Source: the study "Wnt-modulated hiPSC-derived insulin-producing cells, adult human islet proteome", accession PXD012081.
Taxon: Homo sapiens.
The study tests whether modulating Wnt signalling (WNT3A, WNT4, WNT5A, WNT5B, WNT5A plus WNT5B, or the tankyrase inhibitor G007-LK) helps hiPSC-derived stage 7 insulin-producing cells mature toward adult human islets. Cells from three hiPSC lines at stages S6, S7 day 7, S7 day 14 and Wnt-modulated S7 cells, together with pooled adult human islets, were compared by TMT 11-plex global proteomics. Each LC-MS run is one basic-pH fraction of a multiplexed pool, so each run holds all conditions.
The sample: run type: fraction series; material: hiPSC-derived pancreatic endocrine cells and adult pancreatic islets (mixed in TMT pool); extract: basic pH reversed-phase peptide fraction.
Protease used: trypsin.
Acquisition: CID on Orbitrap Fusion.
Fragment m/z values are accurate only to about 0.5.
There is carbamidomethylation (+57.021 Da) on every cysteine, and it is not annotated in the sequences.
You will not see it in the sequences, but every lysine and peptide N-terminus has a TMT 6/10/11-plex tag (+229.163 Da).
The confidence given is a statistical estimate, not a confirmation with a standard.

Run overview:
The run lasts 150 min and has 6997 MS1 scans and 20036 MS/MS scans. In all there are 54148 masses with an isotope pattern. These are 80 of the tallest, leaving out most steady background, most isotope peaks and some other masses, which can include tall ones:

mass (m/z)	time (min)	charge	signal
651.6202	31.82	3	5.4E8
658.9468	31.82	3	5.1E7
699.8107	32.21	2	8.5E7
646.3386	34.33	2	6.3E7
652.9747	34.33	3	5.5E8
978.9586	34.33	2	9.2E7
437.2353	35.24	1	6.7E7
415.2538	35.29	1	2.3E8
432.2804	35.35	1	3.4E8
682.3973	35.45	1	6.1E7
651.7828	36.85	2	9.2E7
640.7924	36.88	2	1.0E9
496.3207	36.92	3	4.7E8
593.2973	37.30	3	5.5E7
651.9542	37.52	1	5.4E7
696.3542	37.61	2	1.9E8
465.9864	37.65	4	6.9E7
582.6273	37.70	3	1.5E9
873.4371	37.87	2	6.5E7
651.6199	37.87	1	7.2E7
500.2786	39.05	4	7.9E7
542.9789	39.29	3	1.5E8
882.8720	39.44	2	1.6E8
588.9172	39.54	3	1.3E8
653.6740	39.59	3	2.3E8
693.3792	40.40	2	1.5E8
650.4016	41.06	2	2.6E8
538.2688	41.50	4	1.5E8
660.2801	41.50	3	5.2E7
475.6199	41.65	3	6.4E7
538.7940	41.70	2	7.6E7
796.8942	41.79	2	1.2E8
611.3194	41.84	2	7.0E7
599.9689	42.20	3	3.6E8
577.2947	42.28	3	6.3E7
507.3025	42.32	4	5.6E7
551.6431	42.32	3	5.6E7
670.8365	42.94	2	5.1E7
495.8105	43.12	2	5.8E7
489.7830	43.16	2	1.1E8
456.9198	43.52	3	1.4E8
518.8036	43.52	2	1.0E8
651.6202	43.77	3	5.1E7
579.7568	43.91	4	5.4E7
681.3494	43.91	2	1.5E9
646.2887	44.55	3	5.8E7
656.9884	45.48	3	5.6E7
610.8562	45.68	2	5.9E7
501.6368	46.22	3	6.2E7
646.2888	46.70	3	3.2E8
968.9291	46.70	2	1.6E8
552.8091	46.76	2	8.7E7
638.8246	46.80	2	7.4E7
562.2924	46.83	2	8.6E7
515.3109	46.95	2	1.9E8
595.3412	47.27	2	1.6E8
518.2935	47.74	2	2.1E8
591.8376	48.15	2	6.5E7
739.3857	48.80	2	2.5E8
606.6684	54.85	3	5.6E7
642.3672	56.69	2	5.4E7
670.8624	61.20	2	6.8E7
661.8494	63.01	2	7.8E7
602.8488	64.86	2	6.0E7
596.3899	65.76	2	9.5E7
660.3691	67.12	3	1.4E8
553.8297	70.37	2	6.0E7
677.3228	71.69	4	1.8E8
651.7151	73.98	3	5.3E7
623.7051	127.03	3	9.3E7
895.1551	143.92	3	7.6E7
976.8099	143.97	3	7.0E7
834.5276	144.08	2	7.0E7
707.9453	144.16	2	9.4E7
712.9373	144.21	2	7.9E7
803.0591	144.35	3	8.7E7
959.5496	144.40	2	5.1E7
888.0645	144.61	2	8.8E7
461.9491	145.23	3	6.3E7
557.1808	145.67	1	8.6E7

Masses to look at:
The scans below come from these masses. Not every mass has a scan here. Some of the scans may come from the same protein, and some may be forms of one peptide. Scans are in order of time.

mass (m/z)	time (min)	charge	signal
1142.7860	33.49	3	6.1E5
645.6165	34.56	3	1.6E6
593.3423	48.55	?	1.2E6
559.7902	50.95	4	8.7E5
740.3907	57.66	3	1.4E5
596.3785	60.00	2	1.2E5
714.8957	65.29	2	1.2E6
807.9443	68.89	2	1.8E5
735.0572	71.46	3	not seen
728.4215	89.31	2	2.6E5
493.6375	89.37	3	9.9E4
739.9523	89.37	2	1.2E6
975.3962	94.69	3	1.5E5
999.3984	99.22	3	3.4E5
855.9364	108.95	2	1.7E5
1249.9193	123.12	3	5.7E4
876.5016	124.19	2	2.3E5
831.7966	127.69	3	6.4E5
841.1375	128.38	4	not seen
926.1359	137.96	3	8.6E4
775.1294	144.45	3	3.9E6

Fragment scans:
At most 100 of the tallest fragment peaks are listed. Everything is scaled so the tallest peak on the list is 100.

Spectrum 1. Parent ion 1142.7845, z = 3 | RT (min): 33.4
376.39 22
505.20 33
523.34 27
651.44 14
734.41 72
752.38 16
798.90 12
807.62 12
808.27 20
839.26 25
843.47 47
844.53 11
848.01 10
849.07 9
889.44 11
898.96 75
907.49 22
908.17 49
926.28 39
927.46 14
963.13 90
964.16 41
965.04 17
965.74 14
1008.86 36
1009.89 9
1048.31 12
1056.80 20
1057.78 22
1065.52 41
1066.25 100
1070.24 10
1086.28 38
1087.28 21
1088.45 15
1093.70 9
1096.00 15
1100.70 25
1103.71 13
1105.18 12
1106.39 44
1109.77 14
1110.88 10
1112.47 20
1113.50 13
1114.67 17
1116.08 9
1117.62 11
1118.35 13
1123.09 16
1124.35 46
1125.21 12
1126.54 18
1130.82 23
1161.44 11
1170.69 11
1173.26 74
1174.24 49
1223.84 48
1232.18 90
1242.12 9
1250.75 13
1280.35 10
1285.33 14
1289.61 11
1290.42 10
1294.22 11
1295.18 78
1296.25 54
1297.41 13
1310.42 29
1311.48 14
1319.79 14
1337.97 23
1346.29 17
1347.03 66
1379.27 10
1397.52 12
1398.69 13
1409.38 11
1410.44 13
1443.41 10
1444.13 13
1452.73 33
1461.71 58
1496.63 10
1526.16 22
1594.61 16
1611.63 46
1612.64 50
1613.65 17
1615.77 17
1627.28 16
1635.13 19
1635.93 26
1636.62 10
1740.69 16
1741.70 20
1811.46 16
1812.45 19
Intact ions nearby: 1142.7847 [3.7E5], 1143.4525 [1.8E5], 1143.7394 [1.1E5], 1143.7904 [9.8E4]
Annotated peaks:
mz,ion
505.20,b2 or y2-H2O
523.34,y2
651.44,y3
752.38,y4
839.26,y5
843.47,y13++
908.17,y14++
926.28,y6
927.46,y6 iso1
965.74,y15++
1008.86,y16++
1066.25,y17++
1086.28,y7
1087.28,y7 iso1
1118.35,b18-H2O++
1124.35,b7
1125.21,b7 iso1
1170.69,b19++
1173.26,y8
1174.24,y8 iso1
1232.18,y20++
1250.75,b20++
1285.33,b21-H2O++
1289.61,y21++
1294.22,b21++
1310.42,y9
1311.48,y9 iso1
1337.97,b22++ or y22-H2O++
1347.03,y22++
1397.52,y10
1410.44,b10
1443.41,b24-H2O++
1452.73,b24++
1461.71,y24++
1526.16,b25++
Proposed peptide: CDNDN(deam)DCGDNSDEAGCSHSCSSTQFK, 0.50; or CDNDNDCGDN(deam)SDEAGCSHSCSSTQFK, 0.30; or CDN(deam)DNDCGDNSDEAGCSHSCSSTQFK, 0.05
The peaks do not settle the modification site.

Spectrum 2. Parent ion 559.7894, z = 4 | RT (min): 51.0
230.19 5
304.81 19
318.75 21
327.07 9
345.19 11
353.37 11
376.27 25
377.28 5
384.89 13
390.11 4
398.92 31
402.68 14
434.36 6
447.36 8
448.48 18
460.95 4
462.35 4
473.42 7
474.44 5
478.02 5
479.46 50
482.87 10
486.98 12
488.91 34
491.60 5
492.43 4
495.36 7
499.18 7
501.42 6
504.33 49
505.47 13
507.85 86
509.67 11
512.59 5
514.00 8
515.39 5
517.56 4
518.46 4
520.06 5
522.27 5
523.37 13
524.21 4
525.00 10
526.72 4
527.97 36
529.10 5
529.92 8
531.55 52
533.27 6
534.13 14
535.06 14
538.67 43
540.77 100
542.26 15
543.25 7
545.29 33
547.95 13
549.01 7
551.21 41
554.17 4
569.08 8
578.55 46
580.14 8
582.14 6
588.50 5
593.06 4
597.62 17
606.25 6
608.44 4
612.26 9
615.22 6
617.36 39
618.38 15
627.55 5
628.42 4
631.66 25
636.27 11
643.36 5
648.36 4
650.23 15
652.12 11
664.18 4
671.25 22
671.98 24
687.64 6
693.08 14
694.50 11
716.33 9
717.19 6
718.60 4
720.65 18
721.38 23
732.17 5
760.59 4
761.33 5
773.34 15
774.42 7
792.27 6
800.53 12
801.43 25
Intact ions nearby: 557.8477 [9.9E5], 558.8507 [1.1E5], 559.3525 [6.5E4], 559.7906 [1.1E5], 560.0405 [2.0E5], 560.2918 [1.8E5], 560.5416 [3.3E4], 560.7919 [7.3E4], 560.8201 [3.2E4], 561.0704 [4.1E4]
Annotated peaks:
mz,ion
318.75,b4++
345.19,b1
376.27,y1
377.28,y1 iso1
398.92,b5++
447.36,y2
488.91,b11+++
499.18,b3
504.33,y3
505.47,y3 iso1
507.85,b12+++
540.77,b13+++
578.55,b14+++
617.36,y4
618.38,y4 iso1
636.27,b4
671.25,y11++
716.33,y5
773.34,y6
774.42,y6 iso1
Proposed peptide: DGPHCVSSCPHGVLGAK, 0.99

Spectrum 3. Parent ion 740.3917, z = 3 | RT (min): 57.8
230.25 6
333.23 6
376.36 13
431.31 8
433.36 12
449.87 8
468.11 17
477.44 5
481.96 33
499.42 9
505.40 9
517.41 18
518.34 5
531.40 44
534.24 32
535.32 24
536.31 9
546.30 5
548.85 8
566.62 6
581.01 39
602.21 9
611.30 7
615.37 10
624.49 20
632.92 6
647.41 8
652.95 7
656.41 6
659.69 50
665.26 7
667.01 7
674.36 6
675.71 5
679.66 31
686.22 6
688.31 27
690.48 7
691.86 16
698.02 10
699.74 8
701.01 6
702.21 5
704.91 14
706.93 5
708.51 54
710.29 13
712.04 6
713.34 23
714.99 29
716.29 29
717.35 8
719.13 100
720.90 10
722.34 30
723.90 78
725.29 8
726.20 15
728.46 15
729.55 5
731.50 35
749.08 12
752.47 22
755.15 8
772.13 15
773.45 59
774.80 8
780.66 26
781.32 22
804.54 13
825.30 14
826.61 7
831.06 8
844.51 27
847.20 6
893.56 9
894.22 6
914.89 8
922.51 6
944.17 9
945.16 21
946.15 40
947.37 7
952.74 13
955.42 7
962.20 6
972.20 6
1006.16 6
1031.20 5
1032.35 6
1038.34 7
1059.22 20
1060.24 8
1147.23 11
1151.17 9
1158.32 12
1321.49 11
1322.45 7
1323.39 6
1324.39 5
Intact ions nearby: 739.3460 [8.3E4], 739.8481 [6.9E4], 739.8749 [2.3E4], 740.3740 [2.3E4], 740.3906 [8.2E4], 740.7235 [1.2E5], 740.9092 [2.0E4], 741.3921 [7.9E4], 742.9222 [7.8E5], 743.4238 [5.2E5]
Annotated peaks:
mz,ion
376.36,y1
433.36,y2
481.96,b6++
531.40,b7++
581.01,b8++
624.49,b9++
659.69,y4
688.31,b10++
698.02,y12++
714.99,b11-H2O++
716.29,y5
717.35,y5 iso1
723.90,b11++
726.20,b4
752.47,b12++
772.13,b13-H2O++
773.45,y6
781.32,b13++
825.30,b5
844.51,y7
894.22,b15++
Proposed peptide: EYGM(ox)VHVVSQAGGPEGK, 0.99

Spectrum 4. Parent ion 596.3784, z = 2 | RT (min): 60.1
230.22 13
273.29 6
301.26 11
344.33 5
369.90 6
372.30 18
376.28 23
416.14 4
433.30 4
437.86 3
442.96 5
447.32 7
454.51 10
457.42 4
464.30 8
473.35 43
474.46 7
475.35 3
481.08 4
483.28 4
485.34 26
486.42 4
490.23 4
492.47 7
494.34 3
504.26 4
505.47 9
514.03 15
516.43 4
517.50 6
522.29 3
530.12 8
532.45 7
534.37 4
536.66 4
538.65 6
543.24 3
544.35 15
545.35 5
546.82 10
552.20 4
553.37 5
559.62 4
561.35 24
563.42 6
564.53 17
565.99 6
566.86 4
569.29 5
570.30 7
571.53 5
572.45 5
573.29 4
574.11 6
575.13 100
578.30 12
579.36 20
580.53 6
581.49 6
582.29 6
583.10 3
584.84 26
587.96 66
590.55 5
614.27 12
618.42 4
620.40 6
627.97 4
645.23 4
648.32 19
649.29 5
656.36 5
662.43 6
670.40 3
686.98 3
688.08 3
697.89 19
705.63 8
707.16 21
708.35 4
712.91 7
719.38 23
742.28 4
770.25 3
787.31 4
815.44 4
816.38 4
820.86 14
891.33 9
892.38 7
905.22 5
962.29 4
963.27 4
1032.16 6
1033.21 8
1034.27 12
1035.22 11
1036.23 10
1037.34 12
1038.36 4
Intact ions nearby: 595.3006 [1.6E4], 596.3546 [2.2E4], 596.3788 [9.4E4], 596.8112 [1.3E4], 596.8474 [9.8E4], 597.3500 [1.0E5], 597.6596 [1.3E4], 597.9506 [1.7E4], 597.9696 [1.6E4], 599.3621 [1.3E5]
Annotated peaks:
mz,ion
273.29,a1
301.26,b1
344.33,a2
372.30,b2
376.28,y1
457.42,a3
473.35,y2
474.46,y2 iso1
485.34,b3
486.42,b3 iso1
544.35,y3
545.35,y3 iso1
648.32,b4
649.29,b4 iso1
719.38,b5
Proposed peptide: AALYAPK, 0.99

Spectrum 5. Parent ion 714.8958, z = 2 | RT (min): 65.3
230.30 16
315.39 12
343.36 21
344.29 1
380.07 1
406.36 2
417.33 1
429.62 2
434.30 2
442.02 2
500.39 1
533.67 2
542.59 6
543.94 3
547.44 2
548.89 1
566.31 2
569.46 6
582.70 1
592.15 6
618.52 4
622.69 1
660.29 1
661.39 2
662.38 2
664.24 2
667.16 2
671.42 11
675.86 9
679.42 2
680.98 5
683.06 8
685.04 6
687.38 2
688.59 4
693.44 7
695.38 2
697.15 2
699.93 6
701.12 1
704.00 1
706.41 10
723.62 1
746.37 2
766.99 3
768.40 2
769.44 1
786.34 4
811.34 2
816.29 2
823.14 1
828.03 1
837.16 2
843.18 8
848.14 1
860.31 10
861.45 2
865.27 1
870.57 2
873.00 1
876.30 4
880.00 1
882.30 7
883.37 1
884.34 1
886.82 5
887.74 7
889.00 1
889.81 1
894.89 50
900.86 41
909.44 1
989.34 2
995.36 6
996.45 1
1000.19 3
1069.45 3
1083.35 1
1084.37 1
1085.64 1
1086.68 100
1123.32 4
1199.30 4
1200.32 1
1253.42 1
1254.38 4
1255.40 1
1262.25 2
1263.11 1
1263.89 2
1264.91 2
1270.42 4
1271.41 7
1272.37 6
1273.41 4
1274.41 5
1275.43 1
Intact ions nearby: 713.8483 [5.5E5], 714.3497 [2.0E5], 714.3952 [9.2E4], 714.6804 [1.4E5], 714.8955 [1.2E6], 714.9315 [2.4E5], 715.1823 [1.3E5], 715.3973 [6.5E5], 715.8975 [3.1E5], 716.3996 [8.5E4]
Annotated peaks:
mz,ion
315.39,a1
343.36,b1
683.06,b4
746.37,y6
811.34,b5
860.31,y7
861.45,y7 iso1
882.30,b6
883.37,b6 iso1
995.36,b7
996.45,b7 iso1
1069.45,y9-NH3
1086.68,y9
1254.38,b9
1255.40,b9 iso1
Proposed peptide: LPENQAIQMR, 0.99

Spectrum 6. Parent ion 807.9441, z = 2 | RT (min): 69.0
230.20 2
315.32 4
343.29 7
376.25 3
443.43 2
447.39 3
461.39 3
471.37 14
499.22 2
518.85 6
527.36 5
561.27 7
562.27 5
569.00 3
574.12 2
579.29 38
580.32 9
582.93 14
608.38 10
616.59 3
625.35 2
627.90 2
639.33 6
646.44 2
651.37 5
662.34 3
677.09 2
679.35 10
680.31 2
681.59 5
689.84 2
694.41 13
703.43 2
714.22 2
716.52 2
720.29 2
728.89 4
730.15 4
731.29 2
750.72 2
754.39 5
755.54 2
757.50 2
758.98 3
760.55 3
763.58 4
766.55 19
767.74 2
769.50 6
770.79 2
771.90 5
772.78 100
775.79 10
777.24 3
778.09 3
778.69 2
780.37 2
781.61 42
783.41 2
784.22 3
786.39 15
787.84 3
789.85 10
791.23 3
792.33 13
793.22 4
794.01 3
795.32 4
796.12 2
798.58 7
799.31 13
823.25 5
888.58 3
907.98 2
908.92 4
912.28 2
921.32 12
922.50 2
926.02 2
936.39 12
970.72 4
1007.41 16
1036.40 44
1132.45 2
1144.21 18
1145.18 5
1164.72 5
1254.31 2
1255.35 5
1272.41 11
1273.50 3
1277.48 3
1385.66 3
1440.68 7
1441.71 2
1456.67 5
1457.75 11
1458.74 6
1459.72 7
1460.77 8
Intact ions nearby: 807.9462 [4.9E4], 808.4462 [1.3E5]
Annotated peaks:
mz,ion
315.32,a1
343.29,b1
471.37,b2
561.27,y4-H2O
579.29,y4
582.93,b8++
608.38,b3
651.37,a4
662.34,b4-NH3
679.35,b4
680.31,b4 iso1
694.41,y5
792.33,b5
793.22,b5 iso1
823.25,y6
921.32,b6
922.50,b6 iso1
936.39,y7
1007.41,y8
1036.40,b7
1144.21,y9
1145.18,y9 iso1
1164.72,b8
1272.41,y10
1273.50,y10 iso1
1277.48,b9
1440.68,b10
1441.71,b10 iso1
Proposed peptide: LQHALEDQIYR, 0.99

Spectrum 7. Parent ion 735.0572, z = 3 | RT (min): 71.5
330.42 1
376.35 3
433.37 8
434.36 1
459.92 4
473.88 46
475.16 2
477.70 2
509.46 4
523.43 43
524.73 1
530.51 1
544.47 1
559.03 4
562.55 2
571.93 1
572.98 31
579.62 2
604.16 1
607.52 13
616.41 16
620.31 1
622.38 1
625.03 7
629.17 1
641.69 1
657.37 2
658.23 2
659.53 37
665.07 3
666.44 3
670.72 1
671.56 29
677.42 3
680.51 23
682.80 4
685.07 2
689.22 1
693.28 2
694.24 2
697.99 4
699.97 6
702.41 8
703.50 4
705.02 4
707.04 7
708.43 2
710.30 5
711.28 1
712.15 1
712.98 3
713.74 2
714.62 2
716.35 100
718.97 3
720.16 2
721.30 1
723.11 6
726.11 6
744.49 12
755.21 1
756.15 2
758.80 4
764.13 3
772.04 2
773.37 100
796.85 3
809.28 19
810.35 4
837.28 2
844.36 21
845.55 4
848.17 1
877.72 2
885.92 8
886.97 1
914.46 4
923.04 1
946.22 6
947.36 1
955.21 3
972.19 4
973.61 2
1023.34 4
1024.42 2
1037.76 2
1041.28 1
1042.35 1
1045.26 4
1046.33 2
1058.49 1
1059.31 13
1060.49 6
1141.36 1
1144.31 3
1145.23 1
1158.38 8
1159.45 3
Relative to scan 3, this peptide measures about 16.00 Da lighter. Recurring here: scan 3's y2, y4, y5, y6, y7 and y12++. Shifted by that mass, divided by the ion's charge: scan 3's b4 to 710.30, b5 to 809.28, b6++ to 473.88, b7++ to 523.43, b8++ to 572.98.
Annotated peaks:
mz,ion
433.37,y2
434.36,y2 iso1
473.88,b6++
523.43,b7++
572.98,b8++
607.52,b9-H2O++
616.41,b9++
659.53,y4
680.51,b10++
697.99,y12++
710.30,b4
711.28,b4 iso1
716.35,y5
744.49,b12++
773.37,y6
809.28,b5
810.35,b5 iso1
844.36,y7
845.55,y7 iso1
885.92,b15++
946.22,b6
947.36,b6 iso1
1059.31,y9
1060.49,y9 iso1
1158.38,y10
1159.45,y10 iso1
Proposed peptide: EYGMVHVVSQAGGPEGK, 0.99

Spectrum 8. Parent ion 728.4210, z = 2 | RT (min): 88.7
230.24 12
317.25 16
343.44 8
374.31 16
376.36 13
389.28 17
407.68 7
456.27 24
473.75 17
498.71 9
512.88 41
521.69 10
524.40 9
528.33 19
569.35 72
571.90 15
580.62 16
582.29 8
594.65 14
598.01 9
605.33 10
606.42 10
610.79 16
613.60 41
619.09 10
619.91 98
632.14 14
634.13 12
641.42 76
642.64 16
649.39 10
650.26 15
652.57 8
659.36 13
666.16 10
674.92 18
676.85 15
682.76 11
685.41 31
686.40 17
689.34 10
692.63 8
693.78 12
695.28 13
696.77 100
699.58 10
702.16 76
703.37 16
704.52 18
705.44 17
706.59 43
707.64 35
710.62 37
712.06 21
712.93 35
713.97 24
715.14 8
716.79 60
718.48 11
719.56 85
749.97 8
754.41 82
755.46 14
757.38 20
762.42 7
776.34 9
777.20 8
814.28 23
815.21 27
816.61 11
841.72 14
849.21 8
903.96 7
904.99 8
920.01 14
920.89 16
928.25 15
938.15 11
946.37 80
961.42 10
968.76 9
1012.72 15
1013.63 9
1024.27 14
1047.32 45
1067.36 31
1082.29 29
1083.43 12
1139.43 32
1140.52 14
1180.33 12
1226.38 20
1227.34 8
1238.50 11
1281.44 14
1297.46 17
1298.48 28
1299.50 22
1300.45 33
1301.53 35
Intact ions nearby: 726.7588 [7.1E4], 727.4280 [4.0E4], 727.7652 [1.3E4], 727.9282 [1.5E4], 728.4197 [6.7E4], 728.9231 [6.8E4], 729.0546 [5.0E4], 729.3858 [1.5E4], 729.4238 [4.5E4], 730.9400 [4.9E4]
Annotated peaks:
mz,ion
605.33,y5
641.42,b5
702.16,y6
719.56,precursor-H2O++
754.41,b6
755.46,b6 iso1
815.21,y7
928.25,y8
1067.36,b9
1082.29,y10
1083.43,y10 iso1
1139.43,y11
1140.52,y11 iso1
1180.33,b10
1281.44,b11
Proposed peptide: SGPGLLPSEITR, 0.99

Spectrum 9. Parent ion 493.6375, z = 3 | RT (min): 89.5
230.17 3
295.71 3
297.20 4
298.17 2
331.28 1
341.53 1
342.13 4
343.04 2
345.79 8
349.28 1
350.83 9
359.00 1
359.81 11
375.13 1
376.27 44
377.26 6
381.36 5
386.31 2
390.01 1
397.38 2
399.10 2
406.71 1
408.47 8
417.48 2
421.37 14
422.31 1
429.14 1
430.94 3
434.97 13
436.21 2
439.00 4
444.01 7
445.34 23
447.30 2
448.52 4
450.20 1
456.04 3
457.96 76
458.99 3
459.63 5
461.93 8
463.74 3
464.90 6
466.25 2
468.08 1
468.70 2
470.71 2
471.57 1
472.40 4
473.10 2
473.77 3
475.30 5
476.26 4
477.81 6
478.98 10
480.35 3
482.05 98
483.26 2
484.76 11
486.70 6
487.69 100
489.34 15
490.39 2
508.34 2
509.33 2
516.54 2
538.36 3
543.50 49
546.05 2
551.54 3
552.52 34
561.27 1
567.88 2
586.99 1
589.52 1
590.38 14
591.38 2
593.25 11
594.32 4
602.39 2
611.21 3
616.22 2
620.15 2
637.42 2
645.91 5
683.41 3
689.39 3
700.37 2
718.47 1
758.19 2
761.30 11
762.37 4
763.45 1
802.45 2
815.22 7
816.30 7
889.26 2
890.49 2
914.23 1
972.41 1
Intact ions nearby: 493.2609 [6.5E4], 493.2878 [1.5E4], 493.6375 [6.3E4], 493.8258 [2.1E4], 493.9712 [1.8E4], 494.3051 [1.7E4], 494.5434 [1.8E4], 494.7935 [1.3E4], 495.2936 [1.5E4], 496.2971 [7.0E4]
Annotated peaks:
mz,ion
345.79,b4++
350.83,y4-H2O++
359.81,y4++
376.27,y1
377.26,y1 iso1
434.97,y6-H2O++
445.34,b6++
487.69,precursor-H2O+++
489.34,y2
490.39,y2 iso1
543.50,b8-H2O++
552.52,b8++
590.38,y3
591.38,y3 iso1
593.25,b3
594.32,b3 iso1
761.30,b5
762.37,b5 iso1
Proposed peptide: LSYPAQTLK, 0.99

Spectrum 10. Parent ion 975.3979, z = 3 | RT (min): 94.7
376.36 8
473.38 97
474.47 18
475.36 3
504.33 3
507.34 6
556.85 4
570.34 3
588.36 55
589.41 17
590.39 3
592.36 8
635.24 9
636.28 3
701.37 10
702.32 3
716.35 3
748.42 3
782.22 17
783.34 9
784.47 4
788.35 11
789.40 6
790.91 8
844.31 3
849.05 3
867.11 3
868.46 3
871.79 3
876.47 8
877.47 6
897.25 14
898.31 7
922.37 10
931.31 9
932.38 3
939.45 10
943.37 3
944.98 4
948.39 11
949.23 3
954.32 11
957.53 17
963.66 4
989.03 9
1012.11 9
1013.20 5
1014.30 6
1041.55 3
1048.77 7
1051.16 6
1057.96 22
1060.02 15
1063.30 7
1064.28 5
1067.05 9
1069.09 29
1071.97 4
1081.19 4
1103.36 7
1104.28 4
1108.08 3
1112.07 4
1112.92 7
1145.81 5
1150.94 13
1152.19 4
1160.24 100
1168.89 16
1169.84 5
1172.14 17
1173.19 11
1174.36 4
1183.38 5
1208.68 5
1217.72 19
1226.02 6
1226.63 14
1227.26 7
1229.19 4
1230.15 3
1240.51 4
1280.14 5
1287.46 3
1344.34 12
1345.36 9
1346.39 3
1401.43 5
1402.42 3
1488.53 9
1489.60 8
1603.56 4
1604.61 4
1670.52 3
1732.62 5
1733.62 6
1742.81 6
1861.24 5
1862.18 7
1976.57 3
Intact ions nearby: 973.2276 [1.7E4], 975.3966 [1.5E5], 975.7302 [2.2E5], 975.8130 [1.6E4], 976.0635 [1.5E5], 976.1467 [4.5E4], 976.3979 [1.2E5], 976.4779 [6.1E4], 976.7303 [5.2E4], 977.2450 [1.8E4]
Annotated peaks:
mz,ion
473.38,y2
474.47,y2 iso1
588.36,y3
589.41,y3 iso1
635.24,b3
636.28,b3 iso1
701.37,y4
702.32,y4 iso1
782.22,b4
783.34,b4 iso1
788.35,y5
789.40,y5 iso1
790.91,y12++
897.25,b5
898.31,b5 iso1
922.37,b14-H2O++
931.31,b14++ or y6-NH3
948.39,y6
949.23,y6 iso1
989.03,b15++
1014.30,y16++
1060.02,b16-H2O++
1069.09,b16++
1071.97,y17++
1103.36,b17-H2O++
1160.24,b18-H2O++
1168.89,b18++
1226.63,b19++
1344.34,b9
1345.36,b9 iso1
1401.43,b10
1402.42,b10 iso1
1488.53,b11
1489.60,b11 iso1
1603.56,b12
1604.61,b12 iso1
1732.62,b13
1733.62,b13 iso1
1976.57,b15
Proposed peptide: CNMFDDCGDGSDEEDCSIDPK, 0.99

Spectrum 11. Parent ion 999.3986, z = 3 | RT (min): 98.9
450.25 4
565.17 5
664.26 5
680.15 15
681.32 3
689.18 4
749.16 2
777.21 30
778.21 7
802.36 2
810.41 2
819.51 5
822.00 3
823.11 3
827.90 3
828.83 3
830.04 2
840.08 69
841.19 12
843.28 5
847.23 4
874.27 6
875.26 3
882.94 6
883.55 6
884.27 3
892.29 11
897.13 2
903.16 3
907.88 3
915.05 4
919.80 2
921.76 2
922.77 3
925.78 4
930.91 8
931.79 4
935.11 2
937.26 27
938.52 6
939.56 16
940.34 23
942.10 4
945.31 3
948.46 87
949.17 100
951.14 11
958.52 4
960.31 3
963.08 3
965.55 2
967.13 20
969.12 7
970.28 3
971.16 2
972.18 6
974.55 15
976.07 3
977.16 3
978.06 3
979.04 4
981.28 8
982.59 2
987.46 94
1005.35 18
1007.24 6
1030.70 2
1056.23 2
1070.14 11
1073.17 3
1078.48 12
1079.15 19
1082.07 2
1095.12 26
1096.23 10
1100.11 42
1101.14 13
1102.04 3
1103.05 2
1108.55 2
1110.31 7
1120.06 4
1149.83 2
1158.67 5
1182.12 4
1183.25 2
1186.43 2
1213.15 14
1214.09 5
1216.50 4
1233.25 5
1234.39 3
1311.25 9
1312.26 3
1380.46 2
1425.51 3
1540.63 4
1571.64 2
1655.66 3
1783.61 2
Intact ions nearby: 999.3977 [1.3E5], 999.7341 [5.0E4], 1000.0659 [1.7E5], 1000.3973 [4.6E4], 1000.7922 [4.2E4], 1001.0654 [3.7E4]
Annotated peaks:
mz,ion
565.17,y4
664.26,b3
680.15,y5
681.32,y5 iso1
777.21,b4
778.21,b4 iso1
823.11,y6-NH3
840.08,y6
841.19,y6 iso1
843.28,y13++
892.29,b13++
907.88,y14++
937.26,b5
940.34,b14-H2O++ or b14-NH3++
949.17,b14++
951.14,y15++
969.12,y7-H2O
970.28,y7-H2O iso1
987.46,y7
1005.35,b15++
1070.14,b16-H2O++
1079.15,b16++
1095.12,b7
1096.23,b7 iso1
1100.11,y8
1101.14,y8 iso1
1110.31,y18++
1213.15,y9
1214.09,y9 iso1
1311.25,b9
1312.26,b9 iso1
1425.51,b10
1783.61,b13
Proposed peptide: CCNICGTSENDDQLLFCDDCDR, 0.99

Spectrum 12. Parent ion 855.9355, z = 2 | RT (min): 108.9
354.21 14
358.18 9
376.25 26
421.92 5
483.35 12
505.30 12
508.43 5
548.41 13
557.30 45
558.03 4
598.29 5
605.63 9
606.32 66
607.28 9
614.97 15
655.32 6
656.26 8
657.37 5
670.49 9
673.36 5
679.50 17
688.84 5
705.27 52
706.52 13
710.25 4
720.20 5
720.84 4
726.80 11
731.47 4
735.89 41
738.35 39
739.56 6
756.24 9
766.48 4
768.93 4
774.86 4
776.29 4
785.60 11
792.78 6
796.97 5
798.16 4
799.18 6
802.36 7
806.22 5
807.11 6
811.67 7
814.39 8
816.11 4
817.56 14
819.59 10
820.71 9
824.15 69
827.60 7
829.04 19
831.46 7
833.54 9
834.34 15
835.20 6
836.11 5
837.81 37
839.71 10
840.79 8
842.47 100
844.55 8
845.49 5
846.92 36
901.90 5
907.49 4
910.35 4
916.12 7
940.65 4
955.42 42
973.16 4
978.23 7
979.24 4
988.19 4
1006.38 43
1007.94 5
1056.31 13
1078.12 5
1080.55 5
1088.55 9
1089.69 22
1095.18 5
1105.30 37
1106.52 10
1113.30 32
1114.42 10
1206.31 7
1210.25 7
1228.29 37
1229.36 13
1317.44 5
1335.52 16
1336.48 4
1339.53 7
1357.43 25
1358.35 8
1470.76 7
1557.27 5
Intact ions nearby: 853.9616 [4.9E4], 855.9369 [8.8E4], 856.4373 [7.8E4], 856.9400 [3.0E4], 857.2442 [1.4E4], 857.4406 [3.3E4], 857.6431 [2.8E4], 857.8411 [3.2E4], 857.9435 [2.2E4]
Annotated peaks: nothing assigned
Proposed peptide: unidentified

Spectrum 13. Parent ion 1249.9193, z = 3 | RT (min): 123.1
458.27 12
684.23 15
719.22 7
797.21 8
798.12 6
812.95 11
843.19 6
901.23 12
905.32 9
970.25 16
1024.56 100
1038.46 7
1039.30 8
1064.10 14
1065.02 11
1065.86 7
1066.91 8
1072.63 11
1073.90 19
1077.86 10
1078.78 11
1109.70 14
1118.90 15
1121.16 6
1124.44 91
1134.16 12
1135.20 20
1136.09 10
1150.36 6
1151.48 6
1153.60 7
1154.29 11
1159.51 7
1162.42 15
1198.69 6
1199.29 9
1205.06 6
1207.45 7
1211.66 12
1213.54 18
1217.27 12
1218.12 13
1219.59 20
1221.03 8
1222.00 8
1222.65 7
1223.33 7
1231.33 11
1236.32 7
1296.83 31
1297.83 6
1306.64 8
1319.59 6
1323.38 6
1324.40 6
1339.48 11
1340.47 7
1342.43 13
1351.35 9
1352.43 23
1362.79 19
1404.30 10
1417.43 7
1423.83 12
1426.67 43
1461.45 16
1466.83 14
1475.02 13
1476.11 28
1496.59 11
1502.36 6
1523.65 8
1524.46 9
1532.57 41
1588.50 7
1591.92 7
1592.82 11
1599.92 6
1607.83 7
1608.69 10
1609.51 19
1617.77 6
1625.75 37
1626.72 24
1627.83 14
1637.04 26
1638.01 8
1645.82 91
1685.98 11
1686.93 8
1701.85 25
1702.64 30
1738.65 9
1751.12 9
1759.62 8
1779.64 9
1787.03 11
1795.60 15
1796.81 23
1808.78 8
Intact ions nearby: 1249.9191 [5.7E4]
Annotated peaks:
mz,ion
458.27,b2
684.23,b4
901.23,y7
905.32,y15++ or b14++
970.25,b15++
1077.86,b17++
1198.69,b19++
1219.59,y10-NH3
1306.64,b21++
1342.43,b22++
1362.79,y23++
1423.83,b23++
1426.67,y24++
1476.11,y25++
1524.46,b25++
1532.57,y26++
1592.82,y13
1701.85,y29++
1738.65,b28++
1787.03,b29++
1808.78,y15
Proposed peptide: DIPELPEREEGEGEESELQN(deam)TAYSNWNQPR at M+1, 0.75; or DIPELPEREEGEGEESELQNTAYSNWNQPR at M+2, 0.05; or DIPELPEREEGEGEESELQ(deam)NTAYSNWNQPR at M+1, 0.05
The extra dalton could be deamidation or an isotope peak.

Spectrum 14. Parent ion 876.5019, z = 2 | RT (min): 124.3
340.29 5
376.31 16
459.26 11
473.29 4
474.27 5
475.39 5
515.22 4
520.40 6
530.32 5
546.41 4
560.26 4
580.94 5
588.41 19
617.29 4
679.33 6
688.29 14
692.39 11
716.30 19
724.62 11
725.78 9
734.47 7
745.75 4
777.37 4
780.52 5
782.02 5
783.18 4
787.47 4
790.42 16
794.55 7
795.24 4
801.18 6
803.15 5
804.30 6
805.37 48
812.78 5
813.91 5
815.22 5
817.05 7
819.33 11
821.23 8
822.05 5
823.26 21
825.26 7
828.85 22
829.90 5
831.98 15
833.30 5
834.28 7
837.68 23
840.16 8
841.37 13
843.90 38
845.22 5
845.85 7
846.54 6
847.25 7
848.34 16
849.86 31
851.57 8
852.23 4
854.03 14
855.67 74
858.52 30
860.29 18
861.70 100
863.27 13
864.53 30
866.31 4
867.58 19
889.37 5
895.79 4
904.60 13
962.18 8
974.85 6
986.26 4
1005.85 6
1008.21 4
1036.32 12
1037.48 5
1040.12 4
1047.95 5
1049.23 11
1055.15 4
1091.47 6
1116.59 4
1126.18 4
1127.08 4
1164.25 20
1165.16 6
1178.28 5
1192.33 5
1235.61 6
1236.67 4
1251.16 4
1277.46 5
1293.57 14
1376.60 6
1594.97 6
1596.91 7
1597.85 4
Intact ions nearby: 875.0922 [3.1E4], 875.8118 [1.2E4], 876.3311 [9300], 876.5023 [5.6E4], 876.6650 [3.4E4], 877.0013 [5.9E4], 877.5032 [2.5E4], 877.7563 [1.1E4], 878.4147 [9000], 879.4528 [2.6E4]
Annotated peaks:
mz,ion
376.31,y1
459.26,b2
475.39,y2
560.26,b3
588.41,y3
617.29,b4
688.29,a5
716.30,b5
790.42,y5
863.27,b6
867.58,precursor-H2O++
889.37,y6
1036.32,y7
1037.48,y7 iso1
1049.23,b8
1277.46,b10
1293.57,y10
1376.60,b11
Proposed peptide: NDTGVFVSDIVK, 0.99

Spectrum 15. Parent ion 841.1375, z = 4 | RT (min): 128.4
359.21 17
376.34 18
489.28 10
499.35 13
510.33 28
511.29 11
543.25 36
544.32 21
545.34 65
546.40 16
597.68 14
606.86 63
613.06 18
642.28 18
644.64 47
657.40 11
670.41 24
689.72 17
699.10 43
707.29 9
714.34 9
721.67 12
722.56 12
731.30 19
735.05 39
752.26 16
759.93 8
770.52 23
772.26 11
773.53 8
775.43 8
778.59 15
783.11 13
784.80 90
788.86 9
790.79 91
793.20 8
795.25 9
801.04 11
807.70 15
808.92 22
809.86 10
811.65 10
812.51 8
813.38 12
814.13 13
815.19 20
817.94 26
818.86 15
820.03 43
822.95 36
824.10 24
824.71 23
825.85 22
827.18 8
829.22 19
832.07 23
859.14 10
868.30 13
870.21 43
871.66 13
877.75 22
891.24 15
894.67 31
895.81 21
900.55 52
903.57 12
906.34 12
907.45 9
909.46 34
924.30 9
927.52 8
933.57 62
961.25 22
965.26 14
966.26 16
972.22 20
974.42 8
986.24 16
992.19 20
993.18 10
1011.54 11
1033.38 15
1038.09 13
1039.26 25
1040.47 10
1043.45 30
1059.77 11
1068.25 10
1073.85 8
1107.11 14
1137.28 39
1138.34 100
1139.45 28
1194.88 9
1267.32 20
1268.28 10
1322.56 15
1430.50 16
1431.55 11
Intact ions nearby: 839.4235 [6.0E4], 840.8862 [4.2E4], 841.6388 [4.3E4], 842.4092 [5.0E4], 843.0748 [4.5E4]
Annotated peaks:
mz,ion
545.34,y4
546.40,y4 iso1
606.86,b13+++
613.06,b8++
644.64,b14+++ or y5
670.41,b9++
699.10,b15+++
707.29,b4
731.30,y6
735.05,b10++
772.26,y12++
790.79,b17+++
891.24,y7
900.55,b13-H2O++ or b20-H2O+++
909.46,b13++
966.26,b14++
974.42,y8-H2O
1011.54,y16++
1322.56,b9-NH3
1430.50,y11
1431.55,y11 iso1
Proposed peptide: LGFCQHHDDEVLHLYCDTCSVPICR at M+1, 0.99

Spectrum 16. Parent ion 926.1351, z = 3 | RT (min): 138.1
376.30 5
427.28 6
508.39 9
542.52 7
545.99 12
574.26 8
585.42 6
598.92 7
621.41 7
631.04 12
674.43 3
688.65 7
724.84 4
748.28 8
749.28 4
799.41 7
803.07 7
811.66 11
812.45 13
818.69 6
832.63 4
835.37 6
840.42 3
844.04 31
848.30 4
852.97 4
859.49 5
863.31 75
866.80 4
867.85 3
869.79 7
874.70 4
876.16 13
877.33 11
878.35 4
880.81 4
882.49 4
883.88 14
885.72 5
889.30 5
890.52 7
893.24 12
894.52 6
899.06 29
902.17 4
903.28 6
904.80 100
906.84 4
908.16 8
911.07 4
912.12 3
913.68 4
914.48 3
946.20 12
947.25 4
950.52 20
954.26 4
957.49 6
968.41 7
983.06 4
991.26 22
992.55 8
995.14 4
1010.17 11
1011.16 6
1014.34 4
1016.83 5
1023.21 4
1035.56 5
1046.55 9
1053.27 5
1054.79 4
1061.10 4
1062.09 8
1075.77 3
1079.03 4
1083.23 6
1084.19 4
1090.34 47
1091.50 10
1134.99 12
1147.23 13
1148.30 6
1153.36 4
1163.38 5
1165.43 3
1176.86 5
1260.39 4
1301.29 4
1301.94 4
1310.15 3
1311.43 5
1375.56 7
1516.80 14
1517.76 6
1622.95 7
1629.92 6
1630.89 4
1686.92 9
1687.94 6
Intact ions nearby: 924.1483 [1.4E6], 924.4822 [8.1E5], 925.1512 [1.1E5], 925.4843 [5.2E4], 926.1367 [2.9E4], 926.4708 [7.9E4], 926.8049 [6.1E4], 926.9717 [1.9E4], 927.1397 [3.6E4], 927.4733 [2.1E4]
Annotated peaks:
mz,ion
508.39,y4
545.99,b8++
574.26,y9++
631.04,y10++
748.28,b5
844.04,y14++
863.31,y7
883.88,b14++
893.24,y15++
950.52,y16++
957.49,b15++
991.26,b7
1010.17,y8
1011.16,y8 iso1
1014.34,b16++
1090.34,b8
1091.50,b8 iso1
1134.99,b18++
1147.23,y9
1148.30,y9 iso1
1375.56,y11
1516.80,b12
1517.76,b12 iso1
1629.92,b13
1630.89,b13 iso1
1686.92,y14
1687.94,y14 iso1
Proposed peptide: IQGGYENVPTIDIHM(ox)NQIGFER, 0.99

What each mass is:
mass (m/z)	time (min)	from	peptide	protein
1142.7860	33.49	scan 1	CDNDN(deam)DCGDNSDEAGCSHSCSSTQFK (site uncertain)	LRP1
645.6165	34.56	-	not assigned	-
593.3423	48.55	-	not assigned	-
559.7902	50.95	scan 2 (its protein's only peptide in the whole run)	DGPHCVSSCPHGVLGAK	ERBB3 (rests on one peptide)
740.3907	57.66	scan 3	EYGM(ox)VHVVSQAGGPEGK	SPPL2B
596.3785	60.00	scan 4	AALYAPK	SPPL2B
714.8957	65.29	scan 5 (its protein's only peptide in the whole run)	LPENQAIQMR	INTS4 (rests on one peptide)
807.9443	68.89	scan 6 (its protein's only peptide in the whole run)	LQHALEDQIYR	SMG8 (rests on one peptide)
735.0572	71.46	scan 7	EYGMVHVVSQAGGPEGK	SPPL2B
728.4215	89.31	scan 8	SGPGLLPSEITR	PHRF1
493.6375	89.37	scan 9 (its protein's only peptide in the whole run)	LSYPAQTLK	MFSD10 (rests on one peptide)
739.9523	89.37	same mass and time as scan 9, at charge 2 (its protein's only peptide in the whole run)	LSYPAQTLK	MFSD10 (rests on one peptide)
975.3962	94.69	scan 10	CNMFDDCGDGSDEEDCSIDPK	LRP1
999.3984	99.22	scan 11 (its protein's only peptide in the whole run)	CCNICGTSENDDQLLFCDDCDR	DPF2 (rests on one peptide)
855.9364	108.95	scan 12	not assigned	-
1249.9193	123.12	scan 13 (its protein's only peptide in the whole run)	DIPELPEREEGEGEESELQN(deam)TAYSNWNQPR at M+1 (uncertain)	MPDZ (rests on one peptide)
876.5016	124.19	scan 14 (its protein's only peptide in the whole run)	NDTGVFVSDIVK	MPDZ (rests on one peptide)
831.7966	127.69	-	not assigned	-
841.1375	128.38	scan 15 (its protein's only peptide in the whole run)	LGFCQHHDDEVLHLYCDTCSVPICR at M+1	TRIM71 (rests on one peptide)
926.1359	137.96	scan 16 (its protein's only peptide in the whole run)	IQGGYENVPTIDIHM(ox)NQIGFER	PLOD1 (rests on one peptide)
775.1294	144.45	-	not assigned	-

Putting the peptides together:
- Scans 1 and 10: 2 peptides of Prolow-density lipoprotein receptor-related protein 1 (LRP1, Q07954). These scans cover residues 996-1021 and 3761-3781 of its 4544 residues.
- Scans 3, 4 and 7: 2 peptides of Signal peptide peptidase-like 2B (SPPL2B, Q8TCT7). These scans cover residues 26-42 and 161-167 of its 592 residues.
- Scans 13 and 14: 2 peptides of Multiple PDZ domain protein (MPDZ, O75970). These scans cover residues 1121-1150 and 1745-1756 of its 2070 residues.